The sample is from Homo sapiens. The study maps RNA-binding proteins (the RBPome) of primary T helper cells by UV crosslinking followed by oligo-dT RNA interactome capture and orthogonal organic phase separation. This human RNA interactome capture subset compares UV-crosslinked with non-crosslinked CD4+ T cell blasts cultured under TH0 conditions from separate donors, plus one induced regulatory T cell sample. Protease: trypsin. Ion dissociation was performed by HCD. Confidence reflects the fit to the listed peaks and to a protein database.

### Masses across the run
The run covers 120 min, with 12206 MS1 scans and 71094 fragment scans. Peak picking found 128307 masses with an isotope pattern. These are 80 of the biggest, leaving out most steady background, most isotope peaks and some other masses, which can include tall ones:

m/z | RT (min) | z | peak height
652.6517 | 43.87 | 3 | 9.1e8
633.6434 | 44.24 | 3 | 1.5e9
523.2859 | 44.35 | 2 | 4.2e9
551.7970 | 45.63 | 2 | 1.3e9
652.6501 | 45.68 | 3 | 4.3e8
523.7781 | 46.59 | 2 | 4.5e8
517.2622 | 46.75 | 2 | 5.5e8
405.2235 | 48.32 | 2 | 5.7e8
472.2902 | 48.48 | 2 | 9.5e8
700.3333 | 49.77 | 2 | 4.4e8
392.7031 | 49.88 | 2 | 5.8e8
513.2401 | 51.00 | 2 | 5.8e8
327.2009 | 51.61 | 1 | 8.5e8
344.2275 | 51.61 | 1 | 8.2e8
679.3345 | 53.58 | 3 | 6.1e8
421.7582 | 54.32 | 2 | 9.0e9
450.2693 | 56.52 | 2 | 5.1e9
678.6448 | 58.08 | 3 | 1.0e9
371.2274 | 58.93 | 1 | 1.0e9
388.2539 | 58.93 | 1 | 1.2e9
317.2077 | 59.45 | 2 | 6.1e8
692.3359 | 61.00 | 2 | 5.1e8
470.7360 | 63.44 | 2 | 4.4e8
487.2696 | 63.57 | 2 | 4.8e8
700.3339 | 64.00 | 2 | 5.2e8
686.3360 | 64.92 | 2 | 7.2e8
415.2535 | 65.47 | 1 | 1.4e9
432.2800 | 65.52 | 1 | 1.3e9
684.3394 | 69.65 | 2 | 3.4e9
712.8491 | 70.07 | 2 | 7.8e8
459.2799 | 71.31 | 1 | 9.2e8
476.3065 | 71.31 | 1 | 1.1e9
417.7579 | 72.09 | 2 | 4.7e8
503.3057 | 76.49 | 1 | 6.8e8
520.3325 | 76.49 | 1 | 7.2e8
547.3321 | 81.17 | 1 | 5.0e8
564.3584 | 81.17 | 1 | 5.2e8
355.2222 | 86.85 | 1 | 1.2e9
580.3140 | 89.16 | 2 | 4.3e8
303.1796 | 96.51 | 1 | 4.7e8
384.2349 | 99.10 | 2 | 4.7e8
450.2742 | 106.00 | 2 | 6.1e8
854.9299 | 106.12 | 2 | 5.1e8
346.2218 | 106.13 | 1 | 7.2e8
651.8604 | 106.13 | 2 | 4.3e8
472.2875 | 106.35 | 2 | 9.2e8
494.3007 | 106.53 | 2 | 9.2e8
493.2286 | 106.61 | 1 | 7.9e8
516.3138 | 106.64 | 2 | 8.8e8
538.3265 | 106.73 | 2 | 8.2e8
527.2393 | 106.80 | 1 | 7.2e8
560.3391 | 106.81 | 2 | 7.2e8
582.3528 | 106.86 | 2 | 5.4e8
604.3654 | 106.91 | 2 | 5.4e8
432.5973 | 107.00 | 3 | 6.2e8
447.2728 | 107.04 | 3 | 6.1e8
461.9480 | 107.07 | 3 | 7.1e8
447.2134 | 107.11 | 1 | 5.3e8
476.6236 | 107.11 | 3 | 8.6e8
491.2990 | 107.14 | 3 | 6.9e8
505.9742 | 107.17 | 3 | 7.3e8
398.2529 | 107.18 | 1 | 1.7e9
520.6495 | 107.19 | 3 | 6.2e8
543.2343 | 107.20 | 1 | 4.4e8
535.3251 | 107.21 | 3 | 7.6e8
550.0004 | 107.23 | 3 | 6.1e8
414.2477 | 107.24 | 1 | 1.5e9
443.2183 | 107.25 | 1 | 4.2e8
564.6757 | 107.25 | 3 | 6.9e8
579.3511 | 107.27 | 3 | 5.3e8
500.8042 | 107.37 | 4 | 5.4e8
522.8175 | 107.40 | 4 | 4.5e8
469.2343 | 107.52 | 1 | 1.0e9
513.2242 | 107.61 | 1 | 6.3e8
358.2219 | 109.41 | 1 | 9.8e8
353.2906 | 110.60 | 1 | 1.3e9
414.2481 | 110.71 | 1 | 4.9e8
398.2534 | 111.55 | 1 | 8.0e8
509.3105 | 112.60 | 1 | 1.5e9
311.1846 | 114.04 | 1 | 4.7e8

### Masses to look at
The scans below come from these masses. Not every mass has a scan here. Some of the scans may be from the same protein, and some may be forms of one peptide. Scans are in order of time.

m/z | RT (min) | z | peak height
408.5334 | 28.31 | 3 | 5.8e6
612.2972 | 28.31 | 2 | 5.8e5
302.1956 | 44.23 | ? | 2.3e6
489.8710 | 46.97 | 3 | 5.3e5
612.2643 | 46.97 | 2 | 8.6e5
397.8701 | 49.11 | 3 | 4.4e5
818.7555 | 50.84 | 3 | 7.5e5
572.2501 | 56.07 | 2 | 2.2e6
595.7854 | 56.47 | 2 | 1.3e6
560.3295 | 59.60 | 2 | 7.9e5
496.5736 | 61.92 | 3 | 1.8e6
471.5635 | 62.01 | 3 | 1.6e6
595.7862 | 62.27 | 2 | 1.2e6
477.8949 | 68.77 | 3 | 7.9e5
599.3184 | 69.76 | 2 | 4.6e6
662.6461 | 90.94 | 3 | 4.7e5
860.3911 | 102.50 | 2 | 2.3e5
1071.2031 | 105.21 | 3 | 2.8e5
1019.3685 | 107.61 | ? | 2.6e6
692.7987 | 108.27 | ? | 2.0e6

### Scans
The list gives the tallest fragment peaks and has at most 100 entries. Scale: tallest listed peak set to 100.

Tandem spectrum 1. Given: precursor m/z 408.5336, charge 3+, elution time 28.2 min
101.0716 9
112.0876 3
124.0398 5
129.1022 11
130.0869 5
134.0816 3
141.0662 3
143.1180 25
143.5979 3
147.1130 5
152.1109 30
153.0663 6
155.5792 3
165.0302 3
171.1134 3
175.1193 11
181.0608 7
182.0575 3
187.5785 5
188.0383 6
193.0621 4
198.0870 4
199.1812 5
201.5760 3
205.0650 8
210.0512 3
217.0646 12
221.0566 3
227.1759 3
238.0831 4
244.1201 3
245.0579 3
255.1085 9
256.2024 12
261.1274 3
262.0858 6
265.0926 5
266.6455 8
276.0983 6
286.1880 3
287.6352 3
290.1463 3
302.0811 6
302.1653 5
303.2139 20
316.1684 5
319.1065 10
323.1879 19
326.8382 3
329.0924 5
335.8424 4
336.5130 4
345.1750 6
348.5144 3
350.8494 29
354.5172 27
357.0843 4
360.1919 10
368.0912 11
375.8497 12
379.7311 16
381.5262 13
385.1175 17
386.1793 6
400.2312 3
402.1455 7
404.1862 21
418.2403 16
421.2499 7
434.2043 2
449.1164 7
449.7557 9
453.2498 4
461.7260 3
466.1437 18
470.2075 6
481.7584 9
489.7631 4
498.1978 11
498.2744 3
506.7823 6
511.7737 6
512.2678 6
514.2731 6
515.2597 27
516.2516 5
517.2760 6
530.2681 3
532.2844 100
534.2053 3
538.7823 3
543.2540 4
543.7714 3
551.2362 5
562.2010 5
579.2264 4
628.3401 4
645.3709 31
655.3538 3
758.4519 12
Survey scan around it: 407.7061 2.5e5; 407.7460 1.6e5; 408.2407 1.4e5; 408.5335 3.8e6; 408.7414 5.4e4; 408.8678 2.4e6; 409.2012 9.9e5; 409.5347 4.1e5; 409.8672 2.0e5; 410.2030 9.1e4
Candidate peptides:
1. M[Oxidation]NGM[Oxidation]LLNDRK (99%)
Source protein: Polyadenylate-binding protein 1 (PABPC1, P11940) (or a close relative)
Peak annotations: 112.0876: imm R-NH3; 129.1022: y1-H2O; 130.0869: y1-NH3; 143.5979: y2-NH3++; 147.1130: y1; 152.1109: y2++; 198.0870: b2-CH4SO; 199.1812: internal LL-CO; 205.0650: internal GM[Oxidation]; 227.1759: internal LL; 245.0579: b2-NH3; 255.1085: b3-CH4SO; 261.1274: internal M[Oxidation]L; 262.0858: b2; 266.6455: y4++; 286.1880: y2-NH3; 302.0811: b3-NH3; 303.2139: y2; 319.1065: b3; 323.1879: y5++; 379.7311: y6++; 386.1793: internal NDR; 400.2312: y3-H2O; 402.1455: b4-CH4SO; 418.2403: y3; 421.2499: y7-CH4SO++; 449.1164: b4-NH3; 449.7557: y8-CH4SO++; 453.2498: y7++; 466.1437: b4; 481.7584: y8++; 506.7823: y9-CH4SO++; 514.2731: y4-H2O; 515.2597: y4-NH3; 530.2681: y9-NH3++; 532.2844: y4; 538.7823: y9++; 551.2362: a5; 562.2010: b5-NH3; 579.2264: b5; 628.3401: y5-NH3; 645.3709: y5; 758.4519: y6

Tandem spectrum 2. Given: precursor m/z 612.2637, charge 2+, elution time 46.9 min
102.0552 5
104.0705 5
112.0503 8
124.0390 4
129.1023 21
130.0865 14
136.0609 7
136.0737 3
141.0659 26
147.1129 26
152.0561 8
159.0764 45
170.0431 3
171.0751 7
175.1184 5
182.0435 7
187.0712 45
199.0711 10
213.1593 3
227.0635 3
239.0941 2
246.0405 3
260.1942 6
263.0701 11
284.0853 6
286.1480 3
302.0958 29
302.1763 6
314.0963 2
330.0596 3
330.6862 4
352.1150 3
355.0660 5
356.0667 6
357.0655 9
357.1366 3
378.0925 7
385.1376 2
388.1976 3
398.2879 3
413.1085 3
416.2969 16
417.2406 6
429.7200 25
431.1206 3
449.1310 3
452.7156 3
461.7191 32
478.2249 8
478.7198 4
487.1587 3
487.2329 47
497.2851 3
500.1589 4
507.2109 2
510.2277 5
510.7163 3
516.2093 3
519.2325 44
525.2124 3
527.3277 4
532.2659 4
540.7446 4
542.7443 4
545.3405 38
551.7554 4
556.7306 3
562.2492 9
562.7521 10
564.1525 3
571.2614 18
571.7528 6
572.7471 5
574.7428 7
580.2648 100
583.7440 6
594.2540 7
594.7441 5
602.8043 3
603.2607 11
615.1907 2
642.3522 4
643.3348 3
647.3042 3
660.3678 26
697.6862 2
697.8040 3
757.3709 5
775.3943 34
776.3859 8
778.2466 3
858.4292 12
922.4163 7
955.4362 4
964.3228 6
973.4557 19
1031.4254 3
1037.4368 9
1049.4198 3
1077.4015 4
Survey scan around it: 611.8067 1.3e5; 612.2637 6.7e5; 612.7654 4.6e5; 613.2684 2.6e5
Candidate peptides:
1. GEDM[Oxidation]DDERLK (99%)
Source protein: Polyadenylate-binding protein 1 (PABPC1, P11940) (or a close relative)
Peak annotations: 102.0552: imm E; 129.1023: y1-H2O; 130.0865: y1-NH3; 147.1129: y1; 159.0764: a2; 187.0712: b2; 260.1942: y2; 263.0701: internal DM[Oxidation]; 284.0853: b3-H2O; 286.1480: internal ER; 302.0958: b3; 330.6862: y5++; 378.0925: internal DM[Oxidation]D; 388.1976: y6++; 398.2879: y3-H2O; 416.2969: y3; 429.7200: y7-CH4SO++; 431.1206: b4-H2O; 449.1310: b4; 452.7156: y7-H2O++; 461.7191: y7++; 487.2329: y8-CH4SO++; 500.1589: b5-CH4SO; 510.2277: y8-H2O++; 510.7163: y8-NH3++; 519.2325: y8++; 527.3277: y4-H2O; 545.3405: y4; 564.1525: b5; 574.7428: y9-H2O++; 580.2648: p-CH4SO++; 583.7440: y9++; 603.2607: p-H2O++; 642.3522: y5-H2O; 643.3348: y5-NH3; 660.3678: y5; 757.3709: y6-H2O; 775.3943: y6; 858.4292: y7-CH4SO; 922.4163: y7; 964.3228: b8; 973.4557: y8-CH4SO; 1037.4368: y8; 1049.4198: a9; 1077.4015: b9

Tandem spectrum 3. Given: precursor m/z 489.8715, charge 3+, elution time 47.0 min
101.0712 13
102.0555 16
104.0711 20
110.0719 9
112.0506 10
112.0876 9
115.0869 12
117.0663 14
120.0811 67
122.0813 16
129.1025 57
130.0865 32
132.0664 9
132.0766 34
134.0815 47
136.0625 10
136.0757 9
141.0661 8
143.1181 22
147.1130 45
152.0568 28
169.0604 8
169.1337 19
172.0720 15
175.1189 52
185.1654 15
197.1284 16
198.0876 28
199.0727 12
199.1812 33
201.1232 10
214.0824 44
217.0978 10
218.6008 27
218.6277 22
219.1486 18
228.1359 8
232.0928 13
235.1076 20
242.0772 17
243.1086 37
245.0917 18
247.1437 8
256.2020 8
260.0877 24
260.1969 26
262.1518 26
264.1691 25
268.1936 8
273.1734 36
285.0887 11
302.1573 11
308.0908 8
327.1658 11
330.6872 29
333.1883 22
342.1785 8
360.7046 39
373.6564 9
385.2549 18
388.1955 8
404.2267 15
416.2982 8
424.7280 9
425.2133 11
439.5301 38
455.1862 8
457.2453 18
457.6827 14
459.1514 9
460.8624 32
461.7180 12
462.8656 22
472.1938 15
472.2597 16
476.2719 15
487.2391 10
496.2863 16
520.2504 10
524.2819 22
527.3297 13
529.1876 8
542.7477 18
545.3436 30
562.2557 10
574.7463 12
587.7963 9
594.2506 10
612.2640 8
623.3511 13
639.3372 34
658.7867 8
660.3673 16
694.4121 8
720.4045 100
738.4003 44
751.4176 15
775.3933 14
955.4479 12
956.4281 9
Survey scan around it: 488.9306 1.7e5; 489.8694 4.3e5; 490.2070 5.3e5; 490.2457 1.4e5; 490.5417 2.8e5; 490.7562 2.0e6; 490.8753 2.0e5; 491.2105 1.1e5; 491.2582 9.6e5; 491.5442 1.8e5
Relative to scan 2, the neutral mass is about 244.08 Da heavier. The two peak together, so the shorter may have broken off the longer in the ion source. Recurring here: scan 2's y1, y2, y3, y4, y5, y5++, y6 and y7++.
Candidate peptides:
1. N[Ammonia-loss]FGEDM[Oxidation]DDERLK (75%)
Source protein: Polyadenylate-binding protein 1 (PABPC1, P11940) (or a close relative), if the peptide is right
Peak annotations: 102.0555: imm E; 112.0876: imm R-NH3; 120.0811: imm F; 129.1025: y1-H2O; 130.0865: y1-NH3; 147.1130: y1; 217.0978: a2; 245.0917: b2; 260.1969: y2; 264.1691: y4-H2O++; 273.1734: y4++; 285.0887: b3-NH3; 330.6872: y5++; 416.2982: y3; 461.7180: y7++; 527.3297: y4-H2O; 545.3436: y4; 574.7463: y9-H2O++; 612.2640: y10++; 660.3673: y5; 775.3933: y6

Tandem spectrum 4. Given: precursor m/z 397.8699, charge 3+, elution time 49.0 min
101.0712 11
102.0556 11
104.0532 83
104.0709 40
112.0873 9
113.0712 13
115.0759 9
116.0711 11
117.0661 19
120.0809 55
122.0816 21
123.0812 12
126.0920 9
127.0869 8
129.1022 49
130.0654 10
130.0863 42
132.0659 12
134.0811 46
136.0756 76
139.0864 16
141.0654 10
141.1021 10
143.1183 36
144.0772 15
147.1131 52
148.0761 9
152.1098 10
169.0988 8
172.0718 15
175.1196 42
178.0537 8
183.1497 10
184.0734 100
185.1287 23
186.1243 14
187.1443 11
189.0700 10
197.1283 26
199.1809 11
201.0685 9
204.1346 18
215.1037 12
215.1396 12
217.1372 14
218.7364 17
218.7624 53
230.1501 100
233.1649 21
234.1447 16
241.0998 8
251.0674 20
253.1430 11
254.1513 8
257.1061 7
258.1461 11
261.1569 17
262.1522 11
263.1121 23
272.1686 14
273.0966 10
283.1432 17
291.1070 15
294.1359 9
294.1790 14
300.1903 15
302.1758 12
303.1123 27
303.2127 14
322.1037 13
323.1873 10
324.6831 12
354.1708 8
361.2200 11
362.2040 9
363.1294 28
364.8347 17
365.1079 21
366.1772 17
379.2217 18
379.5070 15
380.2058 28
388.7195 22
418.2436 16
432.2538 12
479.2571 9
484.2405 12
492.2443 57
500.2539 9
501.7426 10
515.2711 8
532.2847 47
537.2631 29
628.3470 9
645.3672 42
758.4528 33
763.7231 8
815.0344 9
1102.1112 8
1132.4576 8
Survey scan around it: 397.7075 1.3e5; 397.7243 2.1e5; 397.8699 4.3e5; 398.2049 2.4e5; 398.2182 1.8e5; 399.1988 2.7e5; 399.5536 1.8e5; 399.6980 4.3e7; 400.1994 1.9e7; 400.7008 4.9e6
Compared with scan 1, the neutral mass is about 31.99 Da lighter. Recurring here: scan 1's y1, y2, y2++, y3, y4, y5, y5++ and y6.
Candidate peptides:
1. MNGMLLNDRK (99%)
Source protein: Polyadenylate-binding protein 1 (PABPC1, P11940) (or a close relative)
Peak annotations: 104.0532: imm M; 112.0873: imm R-NH3; 129.1022: y1-H2O; 130.0863: y1-NH3; 147.1131: y1; 152.1098: y2++; 303.1123: b3; 303.2127: y2; 323.1873: y5++; 418.2436: y3; 532.2847: y4; 628.3470: y5-NH3; 645.3672: y5; 758.4528: y6

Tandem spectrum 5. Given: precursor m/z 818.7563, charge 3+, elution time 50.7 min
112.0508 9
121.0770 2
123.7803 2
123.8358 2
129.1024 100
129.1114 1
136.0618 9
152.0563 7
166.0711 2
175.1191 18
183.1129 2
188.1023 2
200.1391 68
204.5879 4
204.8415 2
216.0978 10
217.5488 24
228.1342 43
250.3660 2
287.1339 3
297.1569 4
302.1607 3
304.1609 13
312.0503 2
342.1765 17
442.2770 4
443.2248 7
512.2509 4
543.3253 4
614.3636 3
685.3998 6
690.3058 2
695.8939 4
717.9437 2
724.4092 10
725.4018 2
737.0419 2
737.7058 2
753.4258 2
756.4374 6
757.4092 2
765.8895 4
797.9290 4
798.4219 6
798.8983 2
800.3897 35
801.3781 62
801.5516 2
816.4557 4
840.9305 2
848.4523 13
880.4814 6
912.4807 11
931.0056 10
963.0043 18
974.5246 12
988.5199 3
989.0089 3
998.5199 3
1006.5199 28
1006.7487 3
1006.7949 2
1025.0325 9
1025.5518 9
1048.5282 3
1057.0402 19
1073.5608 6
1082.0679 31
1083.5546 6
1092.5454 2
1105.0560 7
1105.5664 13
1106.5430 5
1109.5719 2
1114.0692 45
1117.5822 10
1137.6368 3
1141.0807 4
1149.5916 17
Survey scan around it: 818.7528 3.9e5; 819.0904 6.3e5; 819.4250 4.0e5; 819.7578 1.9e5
Candidate peptides:
1. [Carbamidomethyl]-VANTSTQTM[Oxidation]GPRPAAAAAAATPAVR (80%)
Source protein: Polyadenylate-binding protein 1 (PABPC1, P11940), if the peptide is right
Peak annotations: 129.1024: a1; 175.1191: y1; 188.1023: internal NT-CO; 200.1391: a2; 216.0978: internal NT; 228.1342: b2; 287.1339: internal ANT; 342.1765: b3; 442.2770: y4; 443.2248: b4; 512.2509: b5-H2O; 543.3253: y5; 614.3636: y6; 685.3998: y7; 695.8939: y15++; 724.4092: y16++; 756.4374: y8; 797.9290: y17++; 816.4557: y18-CH4SO++; 848.4523: y18++; 880.4814: y19-CH4SO++; 912.4807: y19++; 931.0056: y20-CH4SO++; 963.0043: y20++; 974.5246: y21-CH4SO++; 1006.5199: y21++; 1048.5282: y22-NH3++; 1057.0402: y22++; 1082.0679: y23-CH4SO++; 1105.0560: y23-H2O++; 1105.5664: y23-H2O++ iso1; 1114.0692: y23++; 1117.5822: y24-CH4SO++; 1137.6368: y13; 1141.0807: y24-NH3++; 1149.5916: y24++

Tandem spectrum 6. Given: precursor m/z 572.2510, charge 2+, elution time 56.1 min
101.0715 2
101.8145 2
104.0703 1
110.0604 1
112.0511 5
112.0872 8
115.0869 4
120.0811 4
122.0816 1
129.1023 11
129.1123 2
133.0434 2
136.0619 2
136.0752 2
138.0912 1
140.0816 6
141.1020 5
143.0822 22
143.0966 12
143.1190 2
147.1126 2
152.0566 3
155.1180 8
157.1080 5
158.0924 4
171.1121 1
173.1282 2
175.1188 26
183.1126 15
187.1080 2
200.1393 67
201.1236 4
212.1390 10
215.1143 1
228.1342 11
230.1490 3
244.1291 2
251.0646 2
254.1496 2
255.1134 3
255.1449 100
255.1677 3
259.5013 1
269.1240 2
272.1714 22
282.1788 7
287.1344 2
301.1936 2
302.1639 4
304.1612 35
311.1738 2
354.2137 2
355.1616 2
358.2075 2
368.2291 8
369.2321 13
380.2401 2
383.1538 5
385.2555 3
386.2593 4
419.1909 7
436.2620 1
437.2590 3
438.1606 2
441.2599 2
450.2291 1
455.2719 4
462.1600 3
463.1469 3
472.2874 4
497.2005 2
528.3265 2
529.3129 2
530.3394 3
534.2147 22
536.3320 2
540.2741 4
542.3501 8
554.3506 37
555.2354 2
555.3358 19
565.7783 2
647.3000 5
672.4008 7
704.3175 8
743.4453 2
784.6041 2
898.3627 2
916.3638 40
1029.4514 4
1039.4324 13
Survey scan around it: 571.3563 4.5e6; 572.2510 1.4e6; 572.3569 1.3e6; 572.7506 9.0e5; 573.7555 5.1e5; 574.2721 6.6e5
Candidate peptides:
1. NLD[Dehydrated]DGIDDER (45%)
2. NLDD[Dehydrated]GIDDER (45%)
The doubt is over which residue is modified.
Source protein: Polyadenylate-binding protein 1 (PABPC1, P11940) (or a close relative)
Peak annotations, taking the likeliest candidate: 112.0872: imm R-NH3; 129.1123: imm R; 157.1080: y1-H2O; 158.0924: y1-NH3; 175.1188: y1; 200.1393: a2; 228.1342: b2; 287.1344: y2-NH3; 304.1612: y2; 383.1538: internal LD[Dehydrated]DG; 419.1909: y3; 497.2005: b5; 534.2147: y4; 647.3000: y5; 704.3175: y6; 916.3638: y8; 1029.4514: y9

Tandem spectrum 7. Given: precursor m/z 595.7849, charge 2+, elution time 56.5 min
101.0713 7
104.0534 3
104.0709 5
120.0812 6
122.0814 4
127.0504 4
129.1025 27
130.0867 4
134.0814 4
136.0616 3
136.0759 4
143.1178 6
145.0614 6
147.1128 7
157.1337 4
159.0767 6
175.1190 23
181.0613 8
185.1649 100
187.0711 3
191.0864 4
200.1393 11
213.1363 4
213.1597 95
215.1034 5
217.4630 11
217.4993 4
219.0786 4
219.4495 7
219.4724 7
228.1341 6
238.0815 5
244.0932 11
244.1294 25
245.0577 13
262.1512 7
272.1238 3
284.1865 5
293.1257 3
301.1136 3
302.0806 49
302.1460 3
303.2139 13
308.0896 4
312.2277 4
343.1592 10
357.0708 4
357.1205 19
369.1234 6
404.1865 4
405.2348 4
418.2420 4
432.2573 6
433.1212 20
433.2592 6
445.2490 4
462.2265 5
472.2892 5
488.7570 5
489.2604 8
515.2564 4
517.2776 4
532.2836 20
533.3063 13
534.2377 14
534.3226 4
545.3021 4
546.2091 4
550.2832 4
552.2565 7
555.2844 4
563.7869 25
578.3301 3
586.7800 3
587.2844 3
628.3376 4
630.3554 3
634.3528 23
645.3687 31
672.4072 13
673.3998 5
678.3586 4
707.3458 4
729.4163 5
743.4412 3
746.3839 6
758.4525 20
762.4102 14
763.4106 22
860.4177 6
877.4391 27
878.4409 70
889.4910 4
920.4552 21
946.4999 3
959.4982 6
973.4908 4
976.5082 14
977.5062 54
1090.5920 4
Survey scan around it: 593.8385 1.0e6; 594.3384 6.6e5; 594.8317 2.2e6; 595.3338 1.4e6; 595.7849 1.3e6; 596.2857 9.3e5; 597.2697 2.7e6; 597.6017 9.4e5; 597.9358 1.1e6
Against scan 1, this peptide measures about 33.02 Da lighter. Recurring here: that scan's y1, y2, y3, y4, y5 and y6. Moved by the same mass: that scan's b4 to 433.1212, b5 to 546.2091.
Candidate peptides:
1. M[Oxidation]N[Ammonia-loss]GMLLNDRK (75%)
Source protein: Polyadenylate-binding protein 1 (PABPC1, P11940) (or a close relative), if the peptide is right
Peak annotations: 104.0534: imm M; 129.1025: y1-H2O; 130.0867: y1-NH3; 147.1128: y1; 181.0613: b2-CH4SO; 238.0815: b3-CH4SO; 245.0577: b2; 302.0806: b3; 303.2139: y2; 369.1234: b4-CH4SO; 418.2420: y3; 433.1212: b4; 445.2490: y7++; 515.2564: y4-NH3; 532.2836: y4; 546.2091: b5; 563.7869: p-CH4SO++; 586.7800: p-H2O++; 587.2844: p-H2O++ iso1; 628.3376: y5-NH3; 645.3687: y5; 758.4525: y6; 889.4910: y7

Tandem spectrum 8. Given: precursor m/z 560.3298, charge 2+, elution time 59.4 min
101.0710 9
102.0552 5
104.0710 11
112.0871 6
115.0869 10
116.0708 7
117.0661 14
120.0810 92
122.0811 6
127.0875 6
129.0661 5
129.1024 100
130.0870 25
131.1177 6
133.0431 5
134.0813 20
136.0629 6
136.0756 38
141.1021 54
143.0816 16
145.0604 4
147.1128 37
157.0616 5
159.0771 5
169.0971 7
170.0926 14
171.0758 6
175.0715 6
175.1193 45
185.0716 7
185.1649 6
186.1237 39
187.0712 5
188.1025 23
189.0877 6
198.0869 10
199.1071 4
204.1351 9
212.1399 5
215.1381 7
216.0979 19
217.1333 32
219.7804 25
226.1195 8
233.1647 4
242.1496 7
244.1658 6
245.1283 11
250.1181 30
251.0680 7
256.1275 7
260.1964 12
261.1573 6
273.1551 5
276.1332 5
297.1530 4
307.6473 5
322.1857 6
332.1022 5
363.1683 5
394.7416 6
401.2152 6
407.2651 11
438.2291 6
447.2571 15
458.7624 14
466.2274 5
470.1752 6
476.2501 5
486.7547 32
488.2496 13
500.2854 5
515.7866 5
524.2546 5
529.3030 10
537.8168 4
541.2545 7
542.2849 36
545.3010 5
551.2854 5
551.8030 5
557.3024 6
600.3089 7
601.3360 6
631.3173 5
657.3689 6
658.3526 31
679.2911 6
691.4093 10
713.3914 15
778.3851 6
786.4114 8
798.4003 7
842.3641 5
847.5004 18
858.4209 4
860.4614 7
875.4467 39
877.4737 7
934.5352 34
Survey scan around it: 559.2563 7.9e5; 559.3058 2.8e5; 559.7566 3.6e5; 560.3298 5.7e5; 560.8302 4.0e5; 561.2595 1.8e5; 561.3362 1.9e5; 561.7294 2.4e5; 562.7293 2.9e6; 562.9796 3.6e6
Candidate peptides:
1. [Carbamidomethyl]-KSGVGNIFIK (55%)
2. K[Carbamidomethyl]SGVGNIFIK (35%)
The doubt is over which residue is modified.
Source protein: Polyadenylate-binding protein 1 (PABPC1, P11940) (or a close relative)
Peak annotations, taking the likeliest candidate: 120.0810: imm F; 129.1024: y1-H2O; 130.0870: y1-NH3; 147.1128: y1; 186.1237: b1; 256.1275: b2-NH3; 260.1964: y2; 273.1551: b2; 407.2651: y3; 458.7624: y9-H2O++; 600.3089: b6; 691.4093: y6; 713.3914: b7; 847.5004: y8; 860.4614: b8; 934.5352: y9

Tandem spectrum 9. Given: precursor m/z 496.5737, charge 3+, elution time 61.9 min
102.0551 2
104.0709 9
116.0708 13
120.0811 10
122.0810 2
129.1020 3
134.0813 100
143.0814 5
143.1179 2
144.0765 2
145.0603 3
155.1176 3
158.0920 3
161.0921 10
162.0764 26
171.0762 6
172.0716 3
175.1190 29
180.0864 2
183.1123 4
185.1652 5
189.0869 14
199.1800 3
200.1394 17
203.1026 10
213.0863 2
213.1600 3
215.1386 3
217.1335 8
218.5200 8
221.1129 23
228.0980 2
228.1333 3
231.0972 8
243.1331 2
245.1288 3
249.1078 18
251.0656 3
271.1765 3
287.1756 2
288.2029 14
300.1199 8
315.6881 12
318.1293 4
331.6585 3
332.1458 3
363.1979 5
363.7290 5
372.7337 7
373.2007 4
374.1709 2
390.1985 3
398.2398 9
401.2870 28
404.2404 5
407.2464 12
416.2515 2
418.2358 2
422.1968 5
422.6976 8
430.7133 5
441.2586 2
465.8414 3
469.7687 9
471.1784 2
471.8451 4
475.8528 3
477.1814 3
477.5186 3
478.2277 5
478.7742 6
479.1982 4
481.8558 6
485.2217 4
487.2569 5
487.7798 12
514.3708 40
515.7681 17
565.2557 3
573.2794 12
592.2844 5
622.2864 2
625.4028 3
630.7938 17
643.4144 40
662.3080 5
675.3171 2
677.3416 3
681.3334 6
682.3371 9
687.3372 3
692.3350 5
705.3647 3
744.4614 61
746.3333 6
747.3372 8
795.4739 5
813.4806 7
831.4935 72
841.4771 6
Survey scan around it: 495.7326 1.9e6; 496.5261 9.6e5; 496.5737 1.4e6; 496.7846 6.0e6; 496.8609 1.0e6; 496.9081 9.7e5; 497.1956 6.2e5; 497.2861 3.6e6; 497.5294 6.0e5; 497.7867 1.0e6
Candidate peptides:
1. NLDDGIDDE[Carbamidomethyl]RLR (60%)
2. NLDDGIDD[Carbamidomethyl]ERLR (10%)
The doubt is over which residue is modified.
Source protein: Polyadenylate-binding protein 1 (PABPC1, P11940) (or a close relative), if the peptide is right
Peak annotations, taking the likeliest candidate: 158.0920: y1-NH3; 175.1190: y1; 200.1394: a2; 228.1333: b2; 271.1765: y2-NH3; 288.2029: y2; 315.6881: y4++; 373.2007: y5++; 422.1968: y6-NH3++; 430.7133: y6++; 487.2569: y7++; 515.7681: y8++; 573.2794: y9++; 622.2864: y10-NH3++; 630.7938: y10++; 687.3372: y11++

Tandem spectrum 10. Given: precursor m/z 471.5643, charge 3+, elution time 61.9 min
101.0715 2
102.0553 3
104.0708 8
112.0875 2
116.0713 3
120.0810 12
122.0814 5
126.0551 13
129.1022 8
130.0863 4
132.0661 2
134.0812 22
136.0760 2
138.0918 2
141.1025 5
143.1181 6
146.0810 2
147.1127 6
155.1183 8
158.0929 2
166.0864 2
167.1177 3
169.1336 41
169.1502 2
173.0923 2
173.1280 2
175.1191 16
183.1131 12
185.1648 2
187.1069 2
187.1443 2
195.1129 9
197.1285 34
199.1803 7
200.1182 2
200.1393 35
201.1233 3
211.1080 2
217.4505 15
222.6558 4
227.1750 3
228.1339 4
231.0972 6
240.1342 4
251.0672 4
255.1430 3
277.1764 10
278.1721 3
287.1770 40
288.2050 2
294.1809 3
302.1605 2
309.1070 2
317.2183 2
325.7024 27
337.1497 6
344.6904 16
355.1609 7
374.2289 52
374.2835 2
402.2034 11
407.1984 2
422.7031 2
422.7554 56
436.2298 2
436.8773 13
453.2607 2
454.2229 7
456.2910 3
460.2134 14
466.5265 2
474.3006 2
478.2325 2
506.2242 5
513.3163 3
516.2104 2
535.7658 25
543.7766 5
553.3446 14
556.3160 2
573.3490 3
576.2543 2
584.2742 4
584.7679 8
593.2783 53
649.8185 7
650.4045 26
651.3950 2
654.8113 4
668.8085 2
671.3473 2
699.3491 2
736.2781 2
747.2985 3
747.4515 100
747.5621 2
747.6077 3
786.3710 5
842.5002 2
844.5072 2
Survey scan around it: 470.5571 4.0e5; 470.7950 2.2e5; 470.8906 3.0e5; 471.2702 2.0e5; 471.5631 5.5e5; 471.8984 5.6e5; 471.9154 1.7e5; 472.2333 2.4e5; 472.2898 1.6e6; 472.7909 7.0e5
Candidate peptides:
1. NLDD[Dehydrated]GIDDERLR (85%)
Source protein: Polyadenylate-binding protein 1 (PABPC1, P11940) (or a close relative)
Peak annotations: 102.0553: imm E; 112.0875: imm R-NH3; 158.0929: y1-NH3; 175.1191: y1; 200.1393: a2; 211.1080: b2-NH3; 222.6558: y3++; 228.1339: b2; 278.1721: y4-H2O++; 287.1770: y4++; 288.2050: y2; 344.6904: y5++; 402.2034: y6++; 535.7658: y9++; 556.3160: y4-NH3; 573.3490: y4; 584.2742: y10-H2O++; 584.7679: y10-NH3++; 593.2783: y10++; 649.8185: y11++; 671.3473: y5-NH3; 786.3710: y6-NH3

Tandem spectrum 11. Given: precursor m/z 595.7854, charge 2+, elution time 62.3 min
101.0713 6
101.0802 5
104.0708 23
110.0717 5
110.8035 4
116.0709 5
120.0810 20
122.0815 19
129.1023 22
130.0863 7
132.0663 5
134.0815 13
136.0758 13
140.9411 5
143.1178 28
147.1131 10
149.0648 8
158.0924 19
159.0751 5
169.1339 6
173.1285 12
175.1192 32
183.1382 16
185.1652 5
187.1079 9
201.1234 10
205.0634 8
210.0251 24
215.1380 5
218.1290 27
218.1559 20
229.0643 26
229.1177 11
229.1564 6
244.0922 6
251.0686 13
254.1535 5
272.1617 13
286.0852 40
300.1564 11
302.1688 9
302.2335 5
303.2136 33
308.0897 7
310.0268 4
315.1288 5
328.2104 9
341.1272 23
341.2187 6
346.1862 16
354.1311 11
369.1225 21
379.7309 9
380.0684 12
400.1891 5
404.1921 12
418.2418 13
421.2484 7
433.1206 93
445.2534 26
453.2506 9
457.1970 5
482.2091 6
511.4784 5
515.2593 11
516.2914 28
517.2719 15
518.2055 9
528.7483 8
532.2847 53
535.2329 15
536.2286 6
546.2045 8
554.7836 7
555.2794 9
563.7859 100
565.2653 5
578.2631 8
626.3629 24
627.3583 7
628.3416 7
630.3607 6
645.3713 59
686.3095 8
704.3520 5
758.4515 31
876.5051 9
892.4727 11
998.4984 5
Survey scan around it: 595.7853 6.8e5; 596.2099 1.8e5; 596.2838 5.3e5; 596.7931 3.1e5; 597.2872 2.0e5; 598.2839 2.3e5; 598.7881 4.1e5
Against scan 1, the neutral mass is about 33.02 Da lighter. Shared peaks include that scan's y1, y2, y3, y4, y5, y6, y6++ and y7++. Moved by the same mass: scan 1's b2 to 229.0643, b3 to 286.0852, b4 to 433.1206, b5 to 546.2045.
Candidate peptides:
1. MN[Ammonia-loss]GM[Oxidation]LLNDRK (70%)
Source protein: Polyadenylate-binding protein 1 (PABPC1, P11940) (or a close relative), if the peptide is right
Peak annotations: 129.1023: y1-H2O; 130.0863: y1-NH3; 147.1131: y1; 229.0643: b2; 286.0852: b3; 303.2136: y2; 341.2187: internal LLN; 369.1225: b4-CH4SO; 379.7309: y6++; 418.2418: y3; 421.2484: y7-CH4SO++; 433.1206: b4; 453.2506: y7++; 482.2091: b5-CH4SO; 515.2593: y4-NH3; 532.2847: y4; 546.2045: b5; 563.7859: p-CH4SO++; 627.3583: y5-H2O; 628.3416: y5-NH3; 645.3713: y5; 758.4515: y6

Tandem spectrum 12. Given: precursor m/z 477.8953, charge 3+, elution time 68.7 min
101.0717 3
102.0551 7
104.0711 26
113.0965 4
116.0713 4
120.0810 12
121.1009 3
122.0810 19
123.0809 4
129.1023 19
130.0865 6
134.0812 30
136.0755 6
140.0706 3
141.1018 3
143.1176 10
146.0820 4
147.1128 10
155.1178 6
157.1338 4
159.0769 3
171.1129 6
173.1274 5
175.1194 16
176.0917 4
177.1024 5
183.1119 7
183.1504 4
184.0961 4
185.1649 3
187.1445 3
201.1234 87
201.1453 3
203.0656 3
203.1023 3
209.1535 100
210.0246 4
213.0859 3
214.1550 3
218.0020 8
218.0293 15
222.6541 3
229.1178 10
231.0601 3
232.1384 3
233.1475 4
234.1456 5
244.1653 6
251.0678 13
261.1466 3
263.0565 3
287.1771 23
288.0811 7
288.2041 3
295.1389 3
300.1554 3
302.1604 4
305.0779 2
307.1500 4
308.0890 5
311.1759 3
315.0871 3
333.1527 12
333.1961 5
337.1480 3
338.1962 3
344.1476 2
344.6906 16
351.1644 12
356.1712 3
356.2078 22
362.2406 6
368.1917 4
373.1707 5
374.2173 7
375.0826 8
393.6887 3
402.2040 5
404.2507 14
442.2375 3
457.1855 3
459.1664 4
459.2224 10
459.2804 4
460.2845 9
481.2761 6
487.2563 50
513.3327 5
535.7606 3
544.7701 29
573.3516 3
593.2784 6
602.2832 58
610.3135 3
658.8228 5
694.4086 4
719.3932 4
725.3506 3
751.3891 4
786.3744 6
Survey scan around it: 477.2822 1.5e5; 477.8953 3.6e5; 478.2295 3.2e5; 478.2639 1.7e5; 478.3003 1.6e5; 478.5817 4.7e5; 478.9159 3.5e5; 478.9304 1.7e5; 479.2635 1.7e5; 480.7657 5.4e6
Against scan 10, the neutral mass is about 18.99 Da heavier. The peaks in common include scan 10's y1, y2, y3++, y4, y4++, y5++ and y6++.
Candidate peptides:
1. N[Deamidated]LDDGIDDERLR (99%)
Source protein: Polyadenylate-binding protein 1 (PABPC1, P11940) (or a close relative)
Peak annotations: 102.0551: imm E; 175.1194: y1; 201.1234: a2; 222.6541: y3++; 229.1178: b2; 287.1771: y4++; 288.0811: internal DDG; 288.2041: y2; 344.1476: b3; 344.6906: y5++; 393.6887: y6-NH3++; 402.2040: y6++; 459.1664: b4; 487.2563: y8++; 535.7606: y9-H2O++; 544.7701: y9++; 573.3516: y4; 593.2784: y10-H2O++; 602.2832: y10++; 658.8228: y11++; 786.3744: y6-NH3

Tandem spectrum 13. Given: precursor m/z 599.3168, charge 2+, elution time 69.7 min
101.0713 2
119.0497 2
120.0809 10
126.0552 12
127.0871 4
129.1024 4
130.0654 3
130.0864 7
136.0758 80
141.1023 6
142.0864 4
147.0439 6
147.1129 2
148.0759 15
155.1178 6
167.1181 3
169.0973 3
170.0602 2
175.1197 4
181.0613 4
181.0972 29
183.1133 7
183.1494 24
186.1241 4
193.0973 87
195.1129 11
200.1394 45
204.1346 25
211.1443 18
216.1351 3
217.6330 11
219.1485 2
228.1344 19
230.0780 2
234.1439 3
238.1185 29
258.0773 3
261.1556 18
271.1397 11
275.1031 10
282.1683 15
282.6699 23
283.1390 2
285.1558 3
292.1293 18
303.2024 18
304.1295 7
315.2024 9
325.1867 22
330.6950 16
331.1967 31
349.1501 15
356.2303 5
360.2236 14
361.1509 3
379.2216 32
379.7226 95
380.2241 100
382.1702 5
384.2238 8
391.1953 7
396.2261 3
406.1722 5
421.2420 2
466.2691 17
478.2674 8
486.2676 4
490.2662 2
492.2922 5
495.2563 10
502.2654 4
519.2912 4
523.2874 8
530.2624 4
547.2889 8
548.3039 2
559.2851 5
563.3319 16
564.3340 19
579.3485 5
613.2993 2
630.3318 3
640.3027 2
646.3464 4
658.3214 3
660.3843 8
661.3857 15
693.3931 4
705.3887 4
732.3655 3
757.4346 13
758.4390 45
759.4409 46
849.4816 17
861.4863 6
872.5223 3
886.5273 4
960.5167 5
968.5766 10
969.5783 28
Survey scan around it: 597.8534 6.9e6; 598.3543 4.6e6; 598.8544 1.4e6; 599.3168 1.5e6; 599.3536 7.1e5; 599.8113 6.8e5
Candidate peptides:
1. YQGVNLYVKN (50%)
Source protein: Polyadenylate-binding protein 1 (PABPC1, P11940) (or a close relative), if the peptide is right
Peak annotations: 101.0713: imm Q; 136.0758: imm Y; 261.1556: y2; 275.1031: b2-NH3; 292.1293: b2; 349.1501: b3; 360.2236: y3; 523.2874: y4; 658.3214: b6-NH3; 849.4816: y7

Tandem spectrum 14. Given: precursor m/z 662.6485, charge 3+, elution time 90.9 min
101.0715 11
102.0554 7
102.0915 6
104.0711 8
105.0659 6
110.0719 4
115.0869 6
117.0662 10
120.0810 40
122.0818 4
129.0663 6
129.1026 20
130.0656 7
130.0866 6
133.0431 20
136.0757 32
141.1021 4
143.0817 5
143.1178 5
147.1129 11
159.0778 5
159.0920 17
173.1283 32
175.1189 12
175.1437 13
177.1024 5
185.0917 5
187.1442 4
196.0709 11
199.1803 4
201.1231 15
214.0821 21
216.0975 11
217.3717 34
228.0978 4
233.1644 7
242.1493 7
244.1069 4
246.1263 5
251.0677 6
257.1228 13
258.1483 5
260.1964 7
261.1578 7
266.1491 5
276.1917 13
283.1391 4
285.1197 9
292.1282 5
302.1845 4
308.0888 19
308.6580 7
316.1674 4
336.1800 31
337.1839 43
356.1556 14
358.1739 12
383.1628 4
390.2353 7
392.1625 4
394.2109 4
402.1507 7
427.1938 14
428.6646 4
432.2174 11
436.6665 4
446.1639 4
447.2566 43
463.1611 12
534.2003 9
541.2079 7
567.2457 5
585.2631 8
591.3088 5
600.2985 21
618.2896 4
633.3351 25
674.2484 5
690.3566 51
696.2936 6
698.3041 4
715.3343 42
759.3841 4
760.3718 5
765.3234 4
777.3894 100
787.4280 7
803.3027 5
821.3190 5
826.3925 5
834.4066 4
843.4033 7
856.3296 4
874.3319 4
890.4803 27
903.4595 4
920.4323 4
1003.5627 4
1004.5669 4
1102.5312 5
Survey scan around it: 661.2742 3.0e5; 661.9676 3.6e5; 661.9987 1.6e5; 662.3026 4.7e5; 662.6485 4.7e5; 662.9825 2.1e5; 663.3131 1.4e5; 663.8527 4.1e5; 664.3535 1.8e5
Candidate peptides:
1. SLGYAYVNFQQPADAE[Carbamidomethyl]R (35%)
Source protein: Polyadenylate-binding protein 1 (PABPC1, P11940) (or a close relative), if the peptide is right
Peak annotations: 101.0715: imm Q; 120.0810: imm F; 136.0757: imm Y; 173.1283: a2; 175.1189: y1; 201.1231: b2; 258.1483: b3; 358.1739: y6++; 432.2174: y3; 618.2896: y5; 698.3041: y6-NH3; 715.3343: y6; 843.4033: y7

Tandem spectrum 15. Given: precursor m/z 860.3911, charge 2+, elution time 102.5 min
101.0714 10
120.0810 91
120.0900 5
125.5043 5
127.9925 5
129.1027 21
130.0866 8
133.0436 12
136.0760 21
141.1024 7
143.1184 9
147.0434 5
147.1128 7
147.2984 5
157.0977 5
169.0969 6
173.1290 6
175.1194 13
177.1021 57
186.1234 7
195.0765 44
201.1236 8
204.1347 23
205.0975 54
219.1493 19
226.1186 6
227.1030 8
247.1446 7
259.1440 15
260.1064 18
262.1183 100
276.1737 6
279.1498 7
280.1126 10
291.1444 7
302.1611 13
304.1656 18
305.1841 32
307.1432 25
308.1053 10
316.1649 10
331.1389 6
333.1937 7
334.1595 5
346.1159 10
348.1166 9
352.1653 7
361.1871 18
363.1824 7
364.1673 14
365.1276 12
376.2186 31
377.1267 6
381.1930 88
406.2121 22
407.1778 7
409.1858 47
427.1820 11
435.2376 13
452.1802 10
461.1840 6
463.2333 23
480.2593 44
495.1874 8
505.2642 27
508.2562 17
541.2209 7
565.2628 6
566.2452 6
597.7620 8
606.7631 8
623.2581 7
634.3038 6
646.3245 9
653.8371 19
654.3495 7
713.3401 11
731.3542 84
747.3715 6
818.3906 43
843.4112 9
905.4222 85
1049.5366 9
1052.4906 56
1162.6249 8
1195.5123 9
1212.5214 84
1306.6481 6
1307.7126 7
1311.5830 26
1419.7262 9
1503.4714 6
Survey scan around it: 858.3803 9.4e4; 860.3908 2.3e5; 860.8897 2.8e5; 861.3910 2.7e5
Candidate peptides: no peptide assigned

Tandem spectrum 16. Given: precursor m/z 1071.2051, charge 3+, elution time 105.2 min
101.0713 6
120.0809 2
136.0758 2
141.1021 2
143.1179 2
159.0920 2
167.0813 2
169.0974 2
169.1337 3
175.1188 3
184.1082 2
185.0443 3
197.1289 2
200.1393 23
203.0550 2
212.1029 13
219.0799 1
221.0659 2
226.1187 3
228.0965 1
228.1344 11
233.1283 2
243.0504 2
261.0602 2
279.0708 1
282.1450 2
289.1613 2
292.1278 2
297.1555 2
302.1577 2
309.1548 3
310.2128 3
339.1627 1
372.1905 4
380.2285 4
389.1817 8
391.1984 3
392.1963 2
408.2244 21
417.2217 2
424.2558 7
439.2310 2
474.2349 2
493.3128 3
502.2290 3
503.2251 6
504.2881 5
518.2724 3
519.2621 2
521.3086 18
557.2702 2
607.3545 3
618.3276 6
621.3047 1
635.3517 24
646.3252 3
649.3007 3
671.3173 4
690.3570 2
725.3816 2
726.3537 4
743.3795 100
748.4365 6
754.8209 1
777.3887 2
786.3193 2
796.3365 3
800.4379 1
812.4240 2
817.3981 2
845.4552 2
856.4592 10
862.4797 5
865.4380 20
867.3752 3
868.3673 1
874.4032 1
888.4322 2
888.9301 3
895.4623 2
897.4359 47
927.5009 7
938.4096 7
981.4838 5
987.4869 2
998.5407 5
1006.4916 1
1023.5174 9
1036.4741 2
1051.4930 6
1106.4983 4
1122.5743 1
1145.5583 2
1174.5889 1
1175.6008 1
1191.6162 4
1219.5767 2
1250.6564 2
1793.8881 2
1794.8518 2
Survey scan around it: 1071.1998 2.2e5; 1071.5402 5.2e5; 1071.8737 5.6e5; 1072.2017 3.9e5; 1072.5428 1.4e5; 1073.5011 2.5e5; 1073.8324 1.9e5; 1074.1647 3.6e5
Candidate peptides:
1. [Carbamidomethyl]-AVPNPVINPYQPAPPSGYFM[Oxidation]AAIPQTQNR (70%)
Source protein: Polyadenylate-binding protein 1 (PABPC1, P11940), if the peptide is right
Peak annotations: 101.0713: a1; 120.0809: imm F; 136.0758: imm Y; 141.1021: internal PA-CO; 169.0974: internal PA; 169.1337: internal VP-CO; 175.1188: y1; 184.1082: internal PN-CO; 197.1289: internal VP; 200.1393: a2; 212.1029: internal PN; 219.0799: internal M[Oxidation]A; 226.1187: internal QP; 228.1344: b2; 282.1450: internal PPS; 289.1613: y2; 292.1278: internal YQ; 297.1555: internal QPA; 309.1548: internal PNP; 310.2128: internal PVI; 372.1905: y6++; 389.1817: internal PYQ; 408.2244: internal VPNP; 417.2217: y3; 424.2558: internal NPVI; 439.2310: b4; 502.2290: internal PPSGY; 503.2251: internal NPYQ; 518.2724: y4; 519.2621: b5-NH3; 521.3086: internal PNPVI; 557.2702: internal PYQPA; 607.3545: a6; 618.3276: b6-NH3; 635.3517: b6; 646.3252: y5; 649.3007: internal PPSGYF; 726.3537: y6-NH3; 743.3795: y6; 748.4365: b7; 845.4552: b8-NH3; 856.4592: y7; 862.4797: b8; 865.4380: y16-CH4SO++; 888.4322: y16-H2O++; 888.9301: y16-NH3++; 897.4359: y16++; 927.5009: y8; 981.4838: y18++; 998.5407: y9; 1145.5583: y10; 1250.6564: b11; 1793.8881: y16

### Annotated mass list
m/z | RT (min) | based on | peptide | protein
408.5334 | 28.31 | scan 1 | M[Oxidation]NGM[Oxidation]LLNDRK | PABPC1 (or a close relative)
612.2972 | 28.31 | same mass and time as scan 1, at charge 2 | M[Oxidation]NGM[Oxidation]LLNDRK | PABPC1 (or a close relative)
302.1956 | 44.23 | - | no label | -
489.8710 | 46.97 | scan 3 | N[Ammonia-loss]FGEDM[Oxidation]DDERLK (uncertain) | PABPC1 (or a close relative), if the peptide is right
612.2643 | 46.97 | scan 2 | GEDM[Oxidation]DDERLK | PABPC1 (or a close relative)
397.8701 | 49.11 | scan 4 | MNGMLLNDRK | PABPC1 (or a close relative)
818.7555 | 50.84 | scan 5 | [Carbamidomethyl]-VANTSTQTM[Oxidation]GPRPAAAAAAATPAVR (uncertain) | PABPC1, if the peptide is right
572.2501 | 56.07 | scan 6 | NLD[Dehydrated]DGIDDER (site uncertain) | PABPC1 (or a close relative)
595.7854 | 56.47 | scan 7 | M[Oxidation]N[Ammonia-loss]GMLLNDRK (uncertain) | PABPC1 (or a close relative), if the peptide is right
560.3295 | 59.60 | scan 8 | [Carbamidomethyl]-KSGVGNIFIK (site uncertain) | PABPC1 (or a close relative)
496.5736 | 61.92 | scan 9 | NLDDGIDDE[Carbamidomethyl]RLR (uncertain) | PABPC1 (or a close relative), if the peptide is right
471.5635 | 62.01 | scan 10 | NLDD[Dehydrated]GIDDERLR | PABPC1 (or a close relative)
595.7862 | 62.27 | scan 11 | MN[Ammonia-loss]GM[Oxidation]LLNDRK (uncertain) | PABPC1 (or a close relative), if the peptide is right
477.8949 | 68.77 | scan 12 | N[Deamidated]LDDGIDDERLR | PABPC1 (or a close relative)
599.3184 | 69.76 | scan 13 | YQGVNLYVKN (only a guess) | PABPC1 (or a close relative), if the peptide is right
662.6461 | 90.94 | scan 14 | SLGYAYVNFQQPADAE[Carbamidomethyl]R (only a guess) | PABPC1 (or a close relative), if the peptide is right
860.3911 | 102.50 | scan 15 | no label | -
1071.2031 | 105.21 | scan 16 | [Carbamidomethyl]-AVPNPVINPYQPAPPSGYFM[Oxidation]AAIPQTQNR (uncertain) | PABPC1, if the peptide is right
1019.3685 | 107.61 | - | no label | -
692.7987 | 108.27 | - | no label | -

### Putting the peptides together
- Scans 1, 2, 4, 6, 8, 10 and 12: 5 peptides of Polyadenylate-binding protein 1 (PABPC1, P11940). These scans cover residues 95-104, 158-167, 199-208 and 300-311 of its 636 residues. Each could also come from a close relative. Scans 3, 5, 7, 9, 11, 13, 14 and 16 may belong here too.